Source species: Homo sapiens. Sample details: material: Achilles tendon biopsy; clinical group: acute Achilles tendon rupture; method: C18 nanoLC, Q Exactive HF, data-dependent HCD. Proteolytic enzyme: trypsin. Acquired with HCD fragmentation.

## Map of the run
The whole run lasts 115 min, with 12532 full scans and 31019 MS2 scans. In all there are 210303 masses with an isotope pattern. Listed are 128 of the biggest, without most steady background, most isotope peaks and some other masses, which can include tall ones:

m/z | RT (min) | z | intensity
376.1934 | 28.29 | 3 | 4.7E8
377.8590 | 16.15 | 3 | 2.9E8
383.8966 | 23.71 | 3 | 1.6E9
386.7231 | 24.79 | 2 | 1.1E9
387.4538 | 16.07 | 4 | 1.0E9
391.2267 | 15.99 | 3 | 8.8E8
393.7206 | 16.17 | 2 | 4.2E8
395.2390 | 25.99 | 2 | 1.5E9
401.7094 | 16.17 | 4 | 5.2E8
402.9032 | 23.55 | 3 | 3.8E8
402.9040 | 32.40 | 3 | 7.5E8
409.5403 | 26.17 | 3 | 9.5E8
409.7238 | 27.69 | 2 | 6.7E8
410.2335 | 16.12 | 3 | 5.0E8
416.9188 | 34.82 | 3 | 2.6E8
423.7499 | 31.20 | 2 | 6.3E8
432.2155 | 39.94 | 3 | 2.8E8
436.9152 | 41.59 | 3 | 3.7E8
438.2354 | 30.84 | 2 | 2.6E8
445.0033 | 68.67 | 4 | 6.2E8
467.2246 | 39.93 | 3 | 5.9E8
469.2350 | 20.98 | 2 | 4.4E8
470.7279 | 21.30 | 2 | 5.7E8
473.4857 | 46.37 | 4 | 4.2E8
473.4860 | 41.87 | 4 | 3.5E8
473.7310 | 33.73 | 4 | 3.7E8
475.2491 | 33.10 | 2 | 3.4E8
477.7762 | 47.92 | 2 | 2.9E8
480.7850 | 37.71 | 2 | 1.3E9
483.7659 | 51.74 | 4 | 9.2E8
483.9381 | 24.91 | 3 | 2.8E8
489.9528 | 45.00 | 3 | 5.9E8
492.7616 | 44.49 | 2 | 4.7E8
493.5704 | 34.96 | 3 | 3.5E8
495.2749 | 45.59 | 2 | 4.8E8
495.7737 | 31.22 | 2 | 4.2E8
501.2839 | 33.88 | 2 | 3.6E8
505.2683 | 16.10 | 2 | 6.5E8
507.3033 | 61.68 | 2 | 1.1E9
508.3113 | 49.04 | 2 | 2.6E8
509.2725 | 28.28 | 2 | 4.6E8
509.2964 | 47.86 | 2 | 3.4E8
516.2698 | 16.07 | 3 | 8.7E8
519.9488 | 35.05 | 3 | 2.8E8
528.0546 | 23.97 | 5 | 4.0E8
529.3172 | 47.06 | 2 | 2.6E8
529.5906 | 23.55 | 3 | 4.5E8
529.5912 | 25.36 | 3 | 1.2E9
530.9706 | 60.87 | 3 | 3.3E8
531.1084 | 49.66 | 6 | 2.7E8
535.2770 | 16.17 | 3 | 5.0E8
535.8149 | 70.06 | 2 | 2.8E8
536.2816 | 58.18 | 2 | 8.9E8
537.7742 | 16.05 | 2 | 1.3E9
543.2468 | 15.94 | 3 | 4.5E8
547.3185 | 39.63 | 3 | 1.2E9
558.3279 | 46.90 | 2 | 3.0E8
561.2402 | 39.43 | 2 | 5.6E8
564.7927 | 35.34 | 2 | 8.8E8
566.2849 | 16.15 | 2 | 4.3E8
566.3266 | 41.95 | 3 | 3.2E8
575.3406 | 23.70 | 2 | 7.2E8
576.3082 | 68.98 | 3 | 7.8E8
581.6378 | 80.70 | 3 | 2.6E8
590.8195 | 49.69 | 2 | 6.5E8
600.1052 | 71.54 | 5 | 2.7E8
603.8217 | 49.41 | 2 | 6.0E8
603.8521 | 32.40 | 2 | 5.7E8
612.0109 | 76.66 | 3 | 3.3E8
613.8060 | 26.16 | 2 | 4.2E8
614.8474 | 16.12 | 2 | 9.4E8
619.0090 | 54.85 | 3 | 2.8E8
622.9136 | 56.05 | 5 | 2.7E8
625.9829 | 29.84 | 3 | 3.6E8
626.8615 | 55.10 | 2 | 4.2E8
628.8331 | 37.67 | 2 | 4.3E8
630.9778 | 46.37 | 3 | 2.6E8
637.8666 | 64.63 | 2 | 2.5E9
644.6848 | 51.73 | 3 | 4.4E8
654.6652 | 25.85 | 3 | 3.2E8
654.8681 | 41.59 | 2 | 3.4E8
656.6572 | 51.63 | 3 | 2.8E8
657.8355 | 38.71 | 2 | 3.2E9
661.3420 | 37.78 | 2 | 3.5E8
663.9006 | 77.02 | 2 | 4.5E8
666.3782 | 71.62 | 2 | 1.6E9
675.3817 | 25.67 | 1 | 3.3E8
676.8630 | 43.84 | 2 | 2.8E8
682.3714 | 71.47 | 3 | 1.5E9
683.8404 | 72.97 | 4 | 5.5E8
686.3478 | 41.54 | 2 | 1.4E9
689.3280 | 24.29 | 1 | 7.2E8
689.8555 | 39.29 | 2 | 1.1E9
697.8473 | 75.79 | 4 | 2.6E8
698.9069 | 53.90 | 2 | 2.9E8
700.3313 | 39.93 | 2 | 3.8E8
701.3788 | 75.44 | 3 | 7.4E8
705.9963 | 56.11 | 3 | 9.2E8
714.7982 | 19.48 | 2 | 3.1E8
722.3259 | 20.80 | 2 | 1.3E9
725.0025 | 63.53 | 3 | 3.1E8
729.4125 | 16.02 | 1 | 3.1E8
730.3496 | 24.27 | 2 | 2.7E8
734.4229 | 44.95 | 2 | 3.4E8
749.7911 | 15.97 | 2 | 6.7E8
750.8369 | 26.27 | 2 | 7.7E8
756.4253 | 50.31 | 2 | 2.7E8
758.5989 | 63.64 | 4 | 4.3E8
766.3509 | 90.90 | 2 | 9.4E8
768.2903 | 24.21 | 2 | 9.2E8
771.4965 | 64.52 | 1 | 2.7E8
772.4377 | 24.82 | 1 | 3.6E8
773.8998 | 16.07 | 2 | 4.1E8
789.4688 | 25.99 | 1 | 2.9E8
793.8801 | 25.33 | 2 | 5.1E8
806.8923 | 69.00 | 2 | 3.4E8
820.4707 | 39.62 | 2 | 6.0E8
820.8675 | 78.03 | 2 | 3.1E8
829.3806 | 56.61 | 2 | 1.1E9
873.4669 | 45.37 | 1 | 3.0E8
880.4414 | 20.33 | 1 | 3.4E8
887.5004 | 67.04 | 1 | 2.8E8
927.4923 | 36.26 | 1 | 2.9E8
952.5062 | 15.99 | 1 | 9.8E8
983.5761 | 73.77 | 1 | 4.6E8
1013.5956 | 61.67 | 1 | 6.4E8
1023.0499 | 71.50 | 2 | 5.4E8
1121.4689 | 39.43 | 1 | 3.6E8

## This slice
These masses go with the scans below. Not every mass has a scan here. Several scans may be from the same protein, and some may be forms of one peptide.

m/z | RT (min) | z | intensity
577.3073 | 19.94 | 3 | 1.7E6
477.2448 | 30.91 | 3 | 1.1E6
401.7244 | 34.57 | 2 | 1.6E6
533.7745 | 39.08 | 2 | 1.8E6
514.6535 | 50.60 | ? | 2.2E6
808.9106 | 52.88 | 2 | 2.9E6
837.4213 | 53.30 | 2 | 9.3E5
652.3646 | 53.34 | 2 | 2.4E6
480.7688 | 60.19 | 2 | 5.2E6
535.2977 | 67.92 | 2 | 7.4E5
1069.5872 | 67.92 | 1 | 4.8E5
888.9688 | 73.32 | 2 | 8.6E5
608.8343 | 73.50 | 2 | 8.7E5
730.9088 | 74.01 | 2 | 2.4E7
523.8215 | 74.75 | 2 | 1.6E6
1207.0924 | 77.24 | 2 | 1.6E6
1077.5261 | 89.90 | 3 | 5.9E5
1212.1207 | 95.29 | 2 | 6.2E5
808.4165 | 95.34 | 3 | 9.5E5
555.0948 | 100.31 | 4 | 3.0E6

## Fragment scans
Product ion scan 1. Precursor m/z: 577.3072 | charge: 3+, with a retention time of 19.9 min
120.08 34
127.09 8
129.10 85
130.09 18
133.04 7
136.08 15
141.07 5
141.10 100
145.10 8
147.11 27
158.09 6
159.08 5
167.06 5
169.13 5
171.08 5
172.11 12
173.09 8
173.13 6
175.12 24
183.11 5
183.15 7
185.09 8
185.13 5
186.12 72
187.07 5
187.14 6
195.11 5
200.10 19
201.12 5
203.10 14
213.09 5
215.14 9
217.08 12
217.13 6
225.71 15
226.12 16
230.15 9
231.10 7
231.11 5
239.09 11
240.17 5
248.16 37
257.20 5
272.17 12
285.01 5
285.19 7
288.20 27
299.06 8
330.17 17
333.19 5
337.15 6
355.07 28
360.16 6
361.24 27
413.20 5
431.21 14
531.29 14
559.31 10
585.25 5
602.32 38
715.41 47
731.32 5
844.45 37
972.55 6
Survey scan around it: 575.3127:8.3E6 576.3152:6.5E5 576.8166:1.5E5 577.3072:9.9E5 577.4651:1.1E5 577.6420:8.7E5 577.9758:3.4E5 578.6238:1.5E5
Peak identities: 175.12 is y1 +R; 288.20 is y2 +L; 531.29 is y4 +NE; 602.32 is y5 +A; 715.41 is y6 +L; 844.45 is y7 +E; 972.55 is y8 +K; 186.12 is b1 +[+57.0215]-K; 285.19 is b2 +V; 158.09 is y1-NH3; 257.20 is a2; 330.17 is internal VTE
Ranking:
1. [+57.0215]-KVTEENKELANELR - tentative
2. K[+57.0215]VTEENKELANELR - doubtful
Too few site-determining ions to place the modification firmly.
Source protein: Thrombospondin-1 (THBS1, P07996), if the peptide is right

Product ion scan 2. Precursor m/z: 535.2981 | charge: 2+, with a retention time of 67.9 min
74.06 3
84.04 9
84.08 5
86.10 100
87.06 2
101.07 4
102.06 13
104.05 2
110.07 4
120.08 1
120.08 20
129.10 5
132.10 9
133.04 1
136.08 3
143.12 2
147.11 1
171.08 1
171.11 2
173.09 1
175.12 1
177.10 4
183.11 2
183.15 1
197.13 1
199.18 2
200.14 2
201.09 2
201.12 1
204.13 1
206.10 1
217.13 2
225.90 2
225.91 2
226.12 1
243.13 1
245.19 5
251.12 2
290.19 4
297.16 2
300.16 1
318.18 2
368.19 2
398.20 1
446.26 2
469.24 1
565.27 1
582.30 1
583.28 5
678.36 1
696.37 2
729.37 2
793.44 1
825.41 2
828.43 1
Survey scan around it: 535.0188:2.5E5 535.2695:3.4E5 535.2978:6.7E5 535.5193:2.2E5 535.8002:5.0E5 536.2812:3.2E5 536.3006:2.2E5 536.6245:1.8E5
Peak identities: 132.10 is y1 +I; 245.19 is y2 +L; 398.20 is b5; 469.24 is b6 +A; 583.28 is b7 +N; 696.37 is b8 +L; 825.41 is b9 +E; 565.27 is b7-H2O; 678.36 is b8-H2O; 74.06 is a1; 171.11 is a2; 226.12 is internal PGA; 243.13 is internal LE; 297.16 is internal PGAA; 368.19 is internal PGAAA; 84.04 is imm. E-H2O; 86.10 is imm. L/I; 87.06 is imm. N; 102.06 is imm. E
Ranking:
1. TPGAAANLELI - fairly confident
Source protein: Alpha-1B-glycoprotein (A1BG, P04217)

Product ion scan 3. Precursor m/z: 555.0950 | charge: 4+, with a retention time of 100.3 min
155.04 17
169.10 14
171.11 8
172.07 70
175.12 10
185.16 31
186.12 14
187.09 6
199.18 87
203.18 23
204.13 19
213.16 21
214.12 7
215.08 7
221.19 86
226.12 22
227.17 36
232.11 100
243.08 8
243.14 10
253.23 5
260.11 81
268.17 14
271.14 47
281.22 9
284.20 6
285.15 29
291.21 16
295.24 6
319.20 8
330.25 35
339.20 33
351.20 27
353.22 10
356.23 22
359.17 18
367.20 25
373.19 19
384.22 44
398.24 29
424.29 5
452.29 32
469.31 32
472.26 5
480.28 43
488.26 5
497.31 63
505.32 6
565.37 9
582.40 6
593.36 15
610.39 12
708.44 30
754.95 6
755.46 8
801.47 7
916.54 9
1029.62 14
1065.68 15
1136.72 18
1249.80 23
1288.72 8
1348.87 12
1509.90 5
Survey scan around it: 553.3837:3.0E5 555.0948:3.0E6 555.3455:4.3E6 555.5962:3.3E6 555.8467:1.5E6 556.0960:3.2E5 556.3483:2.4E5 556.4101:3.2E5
Peak identities: none made
Ranking: unidentified

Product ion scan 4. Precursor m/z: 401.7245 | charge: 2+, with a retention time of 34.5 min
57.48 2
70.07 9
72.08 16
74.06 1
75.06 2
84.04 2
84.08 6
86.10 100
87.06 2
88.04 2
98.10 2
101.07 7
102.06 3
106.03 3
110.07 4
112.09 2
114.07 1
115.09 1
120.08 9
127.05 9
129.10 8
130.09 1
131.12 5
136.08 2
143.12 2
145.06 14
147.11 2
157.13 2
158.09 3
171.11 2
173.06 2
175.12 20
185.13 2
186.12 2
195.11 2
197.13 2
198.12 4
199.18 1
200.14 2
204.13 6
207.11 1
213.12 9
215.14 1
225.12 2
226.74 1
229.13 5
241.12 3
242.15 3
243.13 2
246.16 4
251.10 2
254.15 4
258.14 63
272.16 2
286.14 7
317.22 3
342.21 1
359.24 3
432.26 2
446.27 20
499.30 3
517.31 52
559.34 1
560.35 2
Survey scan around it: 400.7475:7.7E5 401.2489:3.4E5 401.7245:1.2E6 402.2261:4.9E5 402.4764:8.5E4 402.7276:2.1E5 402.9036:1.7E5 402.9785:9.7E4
Peak identities: 175.12 is y1 +R; 246.16 is y2 +A; 359.24 is y3 +I; 446.27 is y4 +S; 517.31 is y5 +A; 173.06 is b1 +[+57.0215]-D; 286.14 is b2 +L; 158.09 is y1-NH3; 229.13 is y2-NH3; 342.21 is y3-NH3; 499.30 is y5-H2O; 145.06 is a1; 258.14 is a2; 157.13 is internal LA-CO; 185.13 is internal LA; 254.15 is internal LAS-H2O; 272.16 is internal LAS; 86.10 is imm. L/I; 88.04 is imm. D; 112.09 is imm. R-NH3
Ranking:
1. [+57.0215]-DLASIAR - leaning
2. D[+57.0215]LASIAR - doubtful
Too few site-determining ions to place the modification firmly.
Source protein: Thrombospondin-1 (THBS1, P07996)

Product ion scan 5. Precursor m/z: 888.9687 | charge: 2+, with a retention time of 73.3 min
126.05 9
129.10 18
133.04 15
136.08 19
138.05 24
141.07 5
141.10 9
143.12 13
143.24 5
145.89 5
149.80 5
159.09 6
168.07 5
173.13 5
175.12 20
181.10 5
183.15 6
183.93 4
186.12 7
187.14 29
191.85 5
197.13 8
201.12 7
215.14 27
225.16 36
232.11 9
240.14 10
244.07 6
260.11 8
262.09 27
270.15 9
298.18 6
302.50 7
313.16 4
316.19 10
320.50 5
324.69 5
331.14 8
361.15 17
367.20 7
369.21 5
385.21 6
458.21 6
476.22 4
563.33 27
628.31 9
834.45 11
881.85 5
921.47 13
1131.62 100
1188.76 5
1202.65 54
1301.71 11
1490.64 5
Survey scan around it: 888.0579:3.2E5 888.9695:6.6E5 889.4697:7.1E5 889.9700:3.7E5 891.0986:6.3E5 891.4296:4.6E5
Peak identities: 175.12 is y1 +R; 563.33 is y4 +FQL; 834.45 is y7 +GVD; 921.47 is y8 +S; 1131.62 is y10 +PL; 1202.65 is y11 +A; 1301.71 is y12 +V; 215.14 is b2 +TL; 316.19 is b3 +T; 476.22 is b4 +C[+57.0215]; 197.13 is b2-H2O; 298.18 is b3-H2O; 458.21 is b4-H2O; 628.31 is b6-H2O; 187.14 is a2; 173.13 is internal LS-CO; 201.12 is internal LS; 232.11 is internal C[+57.0215]V-CO; 244.07 is internal TC[+57.0215]-H2O; 260.11 is internal C[+57.0215]V; 262.09 is internal TC[+57.0215]; 331.14 is internal C[+57.0215]VA; 361.15 is internal TC[+57.0215]V; 369.21 is internal APLS; 133.04 is imm. C(cam)
Ranking:
1. TLTC[+57.0215]VAPLSGVDFQLR - confident
Source protein: Alpha-1B-glycoprotein (A1BG, P04217)

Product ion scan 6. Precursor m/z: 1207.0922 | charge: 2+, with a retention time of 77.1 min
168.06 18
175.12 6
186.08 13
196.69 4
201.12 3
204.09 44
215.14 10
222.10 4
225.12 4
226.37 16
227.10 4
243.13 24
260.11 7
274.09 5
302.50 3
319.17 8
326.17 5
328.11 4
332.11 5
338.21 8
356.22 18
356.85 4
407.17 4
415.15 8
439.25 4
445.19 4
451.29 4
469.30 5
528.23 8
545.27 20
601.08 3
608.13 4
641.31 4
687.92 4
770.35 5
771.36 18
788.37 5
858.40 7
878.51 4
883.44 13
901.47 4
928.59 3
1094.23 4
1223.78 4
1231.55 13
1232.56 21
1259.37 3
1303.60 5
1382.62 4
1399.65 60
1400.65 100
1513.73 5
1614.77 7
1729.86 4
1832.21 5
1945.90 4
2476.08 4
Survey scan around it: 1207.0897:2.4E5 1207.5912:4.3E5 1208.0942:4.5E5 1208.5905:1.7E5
Peak identities: 175.12 is y1 +R; 319.17 is y3 +SG; 545.27 is y5 +PE; 771.36 is y7 +PE; 858.40 is y8 +S; 1231.55 is y11 +PEF; 1399.65 is y13 +PA; 243.13 is b2 +EL; 356.22 is b3 +I; 469.30 is b4 +L; 1382.62 is y13-NH3; 225.12 is b2-H2O; 338.21 is b3-H2O; 451.29 is b4-H2O; 883.44 is b8-H2O; 215.14 is a2; 332.11 is internal SDE; 445.19 is internal LSDE; 1400.65 is y13 M+1
Ranking:
1. ELILSDETLPAPEFSPEPESGR - confident
Source protein: Alpha-1B-glycoprotein (A1BG, P04217)

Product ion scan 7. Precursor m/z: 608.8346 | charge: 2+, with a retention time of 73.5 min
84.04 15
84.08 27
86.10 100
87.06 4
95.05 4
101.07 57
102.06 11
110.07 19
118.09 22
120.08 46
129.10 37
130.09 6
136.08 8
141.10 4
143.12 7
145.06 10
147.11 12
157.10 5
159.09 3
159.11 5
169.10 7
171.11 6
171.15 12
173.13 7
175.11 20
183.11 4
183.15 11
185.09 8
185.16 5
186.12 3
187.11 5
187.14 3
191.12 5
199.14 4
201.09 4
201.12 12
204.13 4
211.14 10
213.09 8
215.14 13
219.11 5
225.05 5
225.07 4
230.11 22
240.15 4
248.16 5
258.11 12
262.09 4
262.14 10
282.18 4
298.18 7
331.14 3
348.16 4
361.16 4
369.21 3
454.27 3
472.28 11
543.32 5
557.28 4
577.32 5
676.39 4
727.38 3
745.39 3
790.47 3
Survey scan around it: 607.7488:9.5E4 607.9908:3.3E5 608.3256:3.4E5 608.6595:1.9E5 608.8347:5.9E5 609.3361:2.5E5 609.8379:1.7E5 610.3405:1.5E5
Peak identities: 118.09 is y1 +V; 175.11 is y2 +G; 262.14 is y3 +S; 472.28 is y5 +PL; 543.32 is y6 +A; 201.12 is b2 +VT; 745.39 is b7; 157.10 is y2-H2O; 454.27 is y5-H2O; 183.11 is b2-H2O; 557.28 is b5-H2O; 727.38 is b7-H2O; 173.13 is a2; 282.18 is internal APL; 298.18 is internal PLS; 331.14 is internal C[+57.0215]VA; 361.16 is internal TC[+57.0215]V; 369.21 is internal APLS; 86.10 is imm. L/I
Ranking:
1. VTLTC[+57.0215]VAPLSGV - confident
Source protein: Alpha-1B-glycoprotein (A1BG, P04217)

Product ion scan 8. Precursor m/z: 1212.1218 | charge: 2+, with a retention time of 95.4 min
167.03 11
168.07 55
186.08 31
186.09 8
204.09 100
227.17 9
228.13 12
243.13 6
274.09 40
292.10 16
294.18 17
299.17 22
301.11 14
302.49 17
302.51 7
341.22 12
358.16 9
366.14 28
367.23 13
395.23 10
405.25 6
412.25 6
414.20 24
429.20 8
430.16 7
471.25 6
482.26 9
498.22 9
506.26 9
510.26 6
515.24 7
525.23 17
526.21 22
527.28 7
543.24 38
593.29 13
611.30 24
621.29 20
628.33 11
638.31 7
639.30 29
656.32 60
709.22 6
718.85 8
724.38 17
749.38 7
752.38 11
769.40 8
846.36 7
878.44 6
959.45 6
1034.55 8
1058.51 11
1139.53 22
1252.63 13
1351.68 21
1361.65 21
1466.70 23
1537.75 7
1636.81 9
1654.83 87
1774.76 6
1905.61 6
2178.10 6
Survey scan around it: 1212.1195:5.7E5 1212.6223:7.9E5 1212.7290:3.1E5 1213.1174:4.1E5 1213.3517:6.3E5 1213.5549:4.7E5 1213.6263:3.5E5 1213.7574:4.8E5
Peak identities: 1034.55 is y9; 1361.65 is y12 +PDD; 1654.83 is y15 +PPV; 243.13 is b2 +IE; 358.16 is b3 +D; 429.20 is b4 +A; 543.24 is b5 +N; 656.32 is b6 +L; 769.40 is b7 +I; 1636.81 is y15-H2O; 525.23 is b5-H2O; 526.21 is b5-NH3; 638.31 is b6-H2O; 639.30 is b6-NH3; 752.38 is b7-NH3; 515.24 is a5; 628.33 is a6; 294.18 is internal PPV; 299.17 is internal ANL; 301.11 is internal DAN; 341.22 is internal NLI; 412.25 is internal ANLI; 414.20 is internal DANL; 430.16 is internal EDAN; 506.26 is internal PPVPD; 621.29 is internal PPVPDD
Ranking:
1. IEDANLIPPVPDDKFQDLVDAV - fairly confident
Source protein: Thrombospondin-1 (THBS1, P07996)

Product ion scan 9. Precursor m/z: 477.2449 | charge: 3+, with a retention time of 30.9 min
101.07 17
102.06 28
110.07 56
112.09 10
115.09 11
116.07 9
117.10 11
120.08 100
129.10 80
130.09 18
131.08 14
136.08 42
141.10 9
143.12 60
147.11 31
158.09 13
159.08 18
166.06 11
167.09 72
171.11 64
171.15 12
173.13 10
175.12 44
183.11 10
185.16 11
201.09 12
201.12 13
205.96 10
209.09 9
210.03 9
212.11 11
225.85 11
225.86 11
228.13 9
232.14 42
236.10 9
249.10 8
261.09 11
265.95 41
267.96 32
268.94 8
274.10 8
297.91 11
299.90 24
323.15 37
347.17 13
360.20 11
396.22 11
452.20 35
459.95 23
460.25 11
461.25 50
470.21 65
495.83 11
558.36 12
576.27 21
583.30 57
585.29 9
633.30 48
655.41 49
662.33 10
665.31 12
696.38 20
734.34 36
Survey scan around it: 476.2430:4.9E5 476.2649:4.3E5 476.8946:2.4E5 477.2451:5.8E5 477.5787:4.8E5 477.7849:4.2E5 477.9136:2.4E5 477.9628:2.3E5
Peak identities: 175.12 is y1 +R; 232.14 is y2 +G; 360.20 is y3 +Q; 461.25 is y4 +T; 576.27 is y5 +D; 633.30 is y6 +G; 734.34 is y7 +T; 323.15 is b2 +[+57.0215]-HQ; 470.21 is b3 +F; 583.30 is b4 +L; 696.38 is b5 +L; 158.09 is y1-NH3; 452.20 is b3-H2O; 167.09 is a1; 131.08 is internal TG-CO; 159.08 is internal TG; 274.10 is internal TGD; 101.07 is imm. Q; 110.07 is imm. H; 112.09 is imm. R-NH3; 120.08 is imm. F
Ranking:
1. [+57.0215]-HQFLLTGDTQGR - tentative
2. H[+57.0215]QFLLTGDTQGR - doubtful
Too few site-determining ions to place the modification firmly.
Source protein: Alpha-1B-glycoprotein (A1BG, P04217), if the peptide is right

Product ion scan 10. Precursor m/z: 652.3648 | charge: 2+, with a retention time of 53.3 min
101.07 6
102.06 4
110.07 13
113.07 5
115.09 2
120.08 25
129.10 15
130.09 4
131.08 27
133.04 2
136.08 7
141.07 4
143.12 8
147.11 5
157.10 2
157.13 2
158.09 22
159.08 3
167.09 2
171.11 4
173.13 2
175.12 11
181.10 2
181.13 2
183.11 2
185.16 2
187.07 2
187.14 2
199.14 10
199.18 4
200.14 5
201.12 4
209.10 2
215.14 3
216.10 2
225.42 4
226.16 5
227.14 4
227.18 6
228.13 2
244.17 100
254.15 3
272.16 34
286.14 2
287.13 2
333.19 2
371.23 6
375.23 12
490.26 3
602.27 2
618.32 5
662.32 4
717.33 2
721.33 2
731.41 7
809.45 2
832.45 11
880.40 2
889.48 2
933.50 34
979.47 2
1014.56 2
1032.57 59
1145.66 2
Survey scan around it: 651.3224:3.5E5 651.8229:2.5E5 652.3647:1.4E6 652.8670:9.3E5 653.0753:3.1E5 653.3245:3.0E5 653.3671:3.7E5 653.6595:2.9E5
Peak identities: 175.12 is y1 +R; 375.23 is y3 +SI; 490.26 is y4 +D; 618.32 is y5 +Q; 731.41 is y6 +L; 832.45 is y7 +T; 933.50 is y8 +T; 1032.57 is y9 +V; 1145.66 is y10 +I; 159.08 is b1 +[+57.0215]-T; 272.16 is b2 +I; 371.23 is b3 +V; 158.09 is y1-NH3; 1014.56 is y9-H2O; 254.15 is b2-H2O; 131.08 is a1; 244.17 is a2; 173.13 is internal VT-CO; 183.11 is internal VT-H2O; 187.14 is internal TL-CO; 201.12 is internal VT; 215.14 is internal TL; 101.07 is imm. Q
Ranking:
1. [+57.0215]-TIVTTLQDSIR - leaning
Source protein: Thrombospondin-1 (THBS1, P07996), if the peptide is right

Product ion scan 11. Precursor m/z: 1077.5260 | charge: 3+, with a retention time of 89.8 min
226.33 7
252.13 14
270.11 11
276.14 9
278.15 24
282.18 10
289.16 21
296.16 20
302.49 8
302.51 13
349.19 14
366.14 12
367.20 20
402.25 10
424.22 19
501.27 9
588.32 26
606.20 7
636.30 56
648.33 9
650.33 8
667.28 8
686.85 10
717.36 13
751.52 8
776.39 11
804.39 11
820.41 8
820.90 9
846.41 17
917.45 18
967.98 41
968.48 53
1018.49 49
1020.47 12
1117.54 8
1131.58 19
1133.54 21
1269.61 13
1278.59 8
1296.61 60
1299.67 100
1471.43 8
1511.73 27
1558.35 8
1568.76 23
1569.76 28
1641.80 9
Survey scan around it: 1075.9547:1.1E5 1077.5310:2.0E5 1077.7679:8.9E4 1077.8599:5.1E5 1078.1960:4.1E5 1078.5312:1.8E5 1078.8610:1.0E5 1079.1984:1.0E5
Peak identities: 289.16 is y3 +GGR; 402.25 is y4 +L; 588.32 is y5 +W; 717.36 is y6 +E; 846.41 is y7 +E; 917.45 is y8 +A; 1018.49 is y9 +T; 1131.58 is y10 +L; 1299.67 is y12 +PA; 650.33 is y12^2+; 1511.73 is y14 +PD; 1568.76 is y15 +G; 820.41 is y16^2+ +A; 967.98 is y19^2+ +PPT; 501.27 is b4; 648.33 is b5 +F; 776.39 is b6 +Q; 1020.47 is b8 +ED; 1133.54 is b9 +L; 1296.61 is b10 +Y; 1278.59 is b10-H2O; 270.11 is internal GPD; 276.14 is internal FQ; 278.15 is internal PPT-H2O; 282.18 is internal PAL; 296.16 is internal PPT; 367.20 is internal PPTA; 424.22 is internal PPTAG; 968.48 is y19^2+ M+1; 1569.76 is y15 M+1
Ranking:
1. [+57.0215]-KSDLFQEDLYPPTAGPDPALTAEEWLGGR - tentative
2. K[+57.0215]SDLFQEDLYPPTAGPDPALTAEEWLGGR - doubtful
3. KSD[+57.0215]LFQEDLYPPTAGPDPALTAEEWLGGR - doubtful
Too few site-determining ions to place the modification firmly.
Source protein: Coronin-1A (CORO1A, P31146), if the peptide is right

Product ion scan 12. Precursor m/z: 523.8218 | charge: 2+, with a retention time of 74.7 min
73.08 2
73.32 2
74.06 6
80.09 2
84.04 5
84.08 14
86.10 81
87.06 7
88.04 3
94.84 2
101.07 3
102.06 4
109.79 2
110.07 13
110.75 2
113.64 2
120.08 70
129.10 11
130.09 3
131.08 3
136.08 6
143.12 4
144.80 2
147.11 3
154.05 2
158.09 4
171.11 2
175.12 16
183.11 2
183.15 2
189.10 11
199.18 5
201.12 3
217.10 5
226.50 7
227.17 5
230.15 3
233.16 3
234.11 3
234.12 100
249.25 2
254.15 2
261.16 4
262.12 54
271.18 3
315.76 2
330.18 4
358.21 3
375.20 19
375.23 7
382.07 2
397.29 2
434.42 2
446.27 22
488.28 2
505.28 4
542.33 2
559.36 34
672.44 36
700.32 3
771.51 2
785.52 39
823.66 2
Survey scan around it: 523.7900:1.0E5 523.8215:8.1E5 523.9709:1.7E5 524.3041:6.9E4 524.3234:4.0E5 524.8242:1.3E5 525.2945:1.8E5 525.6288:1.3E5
Peak identities: 175.12 is y1 +R; 375.23 is y3 +SL; 446.27 is y4 +A; 559.36 is y5 +L; 672.44 is y6 +L; 785.52 is y7 +L; 262.12 is b2 +[+57.0215]-GF; 375.20 is b3 +L; 488.28 is b4 +L; 158.09 is y1-NH3; 271.18 is y2-NH3; 358.21 is y3-NH3; 542.33 is y5-NH3; 87.06 is a1; 234.12 is a2; 183.11 is internal SL-H2O; 199.18 is internal LL-CO; 201.12 is internal SL; 227.17 is internal LL; 233.16 is internal FL-CO; 261.16 is internal FL; 86.10 is imm. L/I; 120.08 is imm. F
Ranking:
1. [+57.0215]-GFLLLASLR - leaning
Source protein: Thrombospondin-1 (THBS1, P07996), if the peptide is right

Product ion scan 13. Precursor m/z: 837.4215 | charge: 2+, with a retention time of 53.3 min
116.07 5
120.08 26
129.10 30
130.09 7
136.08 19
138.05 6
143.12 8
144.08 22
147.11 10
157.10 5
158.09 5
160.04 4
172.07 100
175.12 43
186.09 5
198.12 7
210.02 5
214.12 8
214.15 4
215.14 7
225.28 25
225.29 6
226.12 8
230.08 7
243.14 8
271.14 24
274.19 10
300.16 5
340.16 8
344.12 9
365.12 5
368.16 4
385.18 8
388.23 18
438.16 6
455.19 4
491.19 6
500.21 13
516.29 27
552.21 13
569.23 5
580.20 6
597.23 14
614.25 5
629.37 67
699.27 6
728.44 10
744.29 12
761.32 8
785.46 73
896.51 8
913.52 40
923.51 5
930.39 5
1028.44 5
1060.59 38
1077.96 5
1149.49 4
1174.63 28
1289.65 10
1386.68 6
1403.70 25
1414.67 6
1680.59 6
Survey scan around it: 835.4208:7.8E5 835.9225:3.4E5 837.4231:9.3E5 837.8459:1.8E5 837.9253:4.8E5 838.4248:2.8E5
Peak identities: 175.12 is y1 +R; 274.19 is y2 +V; 388.23 is y3 +N; 516.29 is y4 +Q; 629.37 is y5 +L; 728.44 is y6 +V; 785.46 is y7 +G; 913.52 is y8 +Q; 1060.59 is y9 +F; 1174.63 is y10 +N; 1289.65 is y11 +D; 1403.70 is y12 +N; 172.07 is b2 +[+57.0215]-GG; 271.14 is b3 +V; 385.18 is b4 +N; 500.21 is b5 +D; 614.25 is b6 +N; 761.32 is b7 +F; 158.09 is y1-NH3; 1386.68 is y12-NH3; 368.16 is b4-NH3; 597.23 is b6-NH3; 744.29 is b7-NH3; 1028.44 is b10-NH3; 144.08 is a2; 243.14 is a3; 129.10 is internal GV-CO; 157.10 is internal GV; 186.09 is internal QG; 214.12 is internal VN; 230.08 is internal ND; 344.12 is internal NDN; 491.19 is internal NDNF; 120.08 is imm. F
Ranking:
1. [+57.0215]-GGVNDNFQGVLQNVR - leaning
Source protein: Thrombospondin-1 (THBS1, P07996), if the peptide is right

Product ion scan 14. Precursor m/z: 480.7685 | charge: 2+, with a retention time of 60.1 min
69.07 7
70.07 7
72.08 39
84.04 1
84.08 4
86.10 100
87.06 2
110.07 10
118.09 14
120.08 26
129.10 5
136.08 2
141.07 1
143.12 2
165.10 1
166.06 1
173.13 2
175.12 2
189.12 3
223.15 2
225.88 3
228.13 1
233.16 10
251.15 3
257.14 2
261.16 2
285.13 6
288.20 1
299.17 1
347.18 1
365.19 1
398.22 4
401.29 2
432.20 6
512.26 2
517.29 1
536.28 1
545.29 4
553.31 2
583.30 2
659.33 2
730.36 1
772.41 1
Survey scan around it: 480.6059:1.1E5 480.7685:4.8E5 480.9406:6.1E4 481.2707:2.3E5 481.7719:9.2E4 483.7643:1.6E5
Peak identities: 118.09 is y1 +V; 189.12 is y2 +A; 553.31 is y5 +HLN; 261.16 is b2 +IF; 545.29 is b4 +FH; 772.41 is b6 +LN; 536.28 is y5-NH3; 233.16 is a2; 517.29 is a4; 223.15 is internal HL-CO; 228.13 is internal LN; 251.15 is internal HL; 257.14 is internal FH-CO; 285.13 is internal FH; 299.17 is internal LNA; 365.19 is internal HLN; 398.22 is internal FHL; 432.20 is internal FFH; 512.26 is internal FHLN; 72.08 is imm. V; 86.10 is imm. L/I; 87.06 is imm. N; 110.07 is imm. H; 120.08 is imm. F
Ranking:
1. IFFHLNAV - tentative
Source protein: Alpha-1B-glycoprotein (A1BG, P04217), if the peptide is right

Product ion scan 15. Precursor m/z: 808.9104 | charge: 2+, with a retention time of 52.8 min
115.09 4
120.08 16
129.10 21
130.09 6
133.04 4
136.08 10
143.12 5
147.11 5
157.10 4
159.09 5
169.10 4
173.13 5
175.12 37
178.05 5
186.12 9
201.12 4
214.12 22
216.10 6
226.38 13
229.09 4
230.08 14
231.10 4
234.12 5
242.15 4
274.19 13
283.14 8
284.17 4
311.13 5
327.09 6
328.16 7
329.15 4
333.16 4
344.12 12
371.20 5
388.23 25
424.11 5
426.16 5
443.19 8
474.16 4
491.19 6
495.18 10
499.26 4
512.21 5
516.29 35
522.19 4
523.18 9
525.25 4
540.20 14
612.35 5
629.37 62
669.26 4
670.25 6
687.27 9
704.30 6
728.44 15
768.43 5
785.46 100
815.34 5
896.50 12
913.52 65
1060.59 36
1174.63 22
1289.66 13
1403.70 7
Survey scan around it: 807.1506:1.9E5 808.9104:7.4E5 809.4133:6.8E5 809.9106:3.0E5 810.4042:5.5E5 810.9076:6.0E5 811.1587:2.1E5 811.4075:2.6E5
Peak identities: 175.12 is y1 +R; 274.19 is y2 +V; 388.23 is y3 +N; 516.29 is y4 +Q; 629.37 is y5 +L; 728.44 is y6 +V; 785.46 is y7 +G; 913.52 is y8 +Q; 1060.59 is y9 +F; 1174.63 is y10 +N; 1289.66 is y11 +D; 1403.70 is y12 +N; 214.12 is b3 +GGV; 328.16 is b4 +N; 443.19 is b5 +D; 704.30 is b7 +NF; 371.20 is y3-NH3; 499.26 is y4-NH3; 612.35 is y5-NH3; 768.43 is y7-NH3; 896.50 is y8-NH3; 311.13 is b4-NH3; 426.16 is b5-NH3; 540.20 is b6-NH3; 687.27 is b7-NH3; 815.34 is b8-NH3; 186.12 is a3; 129.10 is internal GV-CO; 157.10 is internal GV; 230.08 is internal ND; 242.15 is internal LQ; 329.15 is internal VND; 333.16 is internal FQG; 344.12 is internal NDN; 491.19 is internal NDNF; 120.08 is imm. F
Ranking:
1. GGVNDNFQGVLQNVR - confident
Source protein: Thrombospondin-1 (THBS1, P07996)

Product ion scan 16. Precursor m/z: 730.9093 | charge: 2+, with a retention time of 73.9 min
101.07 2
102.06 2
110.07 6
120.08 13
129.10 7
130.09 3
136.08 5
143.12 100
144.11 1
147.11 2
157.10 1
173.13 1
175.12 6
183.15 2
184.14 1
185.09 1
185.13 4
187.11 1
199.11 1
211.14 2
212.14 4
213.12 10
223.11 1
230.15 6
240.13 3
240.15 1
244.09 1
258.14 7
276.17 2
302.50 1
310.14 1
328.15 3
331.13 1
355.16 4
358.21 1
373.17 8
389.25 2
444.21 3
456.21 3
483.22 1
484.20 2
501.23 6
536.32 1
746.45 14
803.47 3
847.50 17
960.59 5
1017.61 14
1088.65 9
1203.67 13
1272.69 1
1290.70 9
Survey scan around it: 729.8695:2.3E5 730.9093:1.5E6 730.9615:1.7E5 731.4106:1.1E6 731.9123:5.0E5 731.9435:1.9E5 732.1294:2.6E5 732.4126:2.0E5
Peak identities: 175.12 is y1 +R; 276.17 is y2 +T; 389.25 is y3 +L; 536.32 is y4 +F; 746.45 is y6 +PL; 847.50 is y7 +T; 960.59 is y8 +I; 1017.61 is y9 +G; 1088.65 is y10 +A; 1203.67 is y11 +D; 1290.70 is y12 +S; 258.14 is b2 +[+57.0215]-LS; 373.17 is b3 +D; 444.21 is b4 +A; 501.23 is b5 +G; 1272.69 is y12-H2O; 240.13 is b2-H2O; 355.16 is b3-H2O; 483.22 is b5-H2O; 143.12 is a1; 230.15 is a2; 183.15 is internal PL-CO; 199.11 is internal TP; 211.14 is internal PL; 244.09 is internal DAG; 331.13 is internal SDAG; 358.21 is internal PLF; 120.08 is imm. F
Ranking:
1. [+57.0215]-LSDAGITPLFLTR - leaning
Source protein: Collagen alpha-3(VI) chain (COL6A3, P12111), if the peptide is right

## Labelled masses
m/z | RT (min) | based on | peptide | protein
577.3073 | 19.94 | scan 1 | [+57.0215]-KVTEENKELANELR (uncertain) | THBS1, if the peptide is right
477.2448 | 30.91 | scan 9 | [+57.0215]-HQFLLTGDTQGR (uncertain) | A1BG, if the peptide is right
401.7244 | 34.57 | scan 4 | [+57.0215]-DLASIAR (site uncertain) | THBS1
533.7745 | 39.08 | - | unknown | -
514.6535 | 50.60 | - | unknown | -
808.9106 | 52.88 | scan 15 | GGVNDNFQGVLQNVR | THBS1
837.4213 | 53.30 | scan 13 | [+57.0215]-GGVNDNFQGVLQNVR (uncertain) | THBS1, if the peptide is right
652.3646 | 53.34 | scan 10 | [+57.0215]-TIVTTLQDSIR (uncertain) | THBS1, if the peptide is right
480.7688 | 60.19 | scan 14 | IFFHLNAV (uncertain) | A1BG, if the peptide is right
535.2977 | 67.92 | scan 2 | TPGAAANLELI | A1BG
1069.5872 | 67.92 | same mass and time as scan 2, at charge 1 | TPGAAANLELI | A1BG
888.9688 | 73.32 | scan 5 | TLTC[+57.0215]VAPLSGVDFQLR | A1BG
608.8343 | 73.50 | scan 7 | VTLTC[+57.0215]VAPLSGV | A1BG
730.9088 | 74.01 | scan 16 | [+57.0215]-LSDAGITPLFLTR (uncertain) | COL6A3, if the peptide is right
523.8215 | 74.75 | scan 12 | [+57.0215]-GFLLLASLR (uncertain) | THBS1, if the peptide is right
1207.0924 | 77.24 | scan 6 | ELILSDETLPAPEFSPEPESGR | A1BG
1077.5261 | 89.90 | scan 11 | [+57.0215]-KSDLFQEDLYPPTAGPDPALTAEEWLGGR (only a guess) | CORO1A, if the peptide is right
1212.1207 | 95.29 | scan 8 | IEDANLIPPVPDDKFQDLVDAV | THBS1
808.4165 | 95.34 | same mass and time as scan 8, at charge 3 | IEDANLIPPVPDDKFQDLVDAV | THBS1
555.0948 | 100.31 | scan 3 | unknown | -

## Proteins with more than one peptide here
- Scans 2, 5, 6 and 7: 4 peptides of Alpha-1B-glycoprotein (A1BG, P04217). These scans cover residues 228-244, 298-319 and 448-458 of its 495 residues. Scans 9 and 14 may belong here too.
- Scans 4, 8 and 15: 3 peptides of Thrombospondin-1 (THBS1, P07996). These scans cover residues 61-82, 190-196 and 202-216 of its 1170 residues. Scans 1, 10, 12 and 13 may belong here too.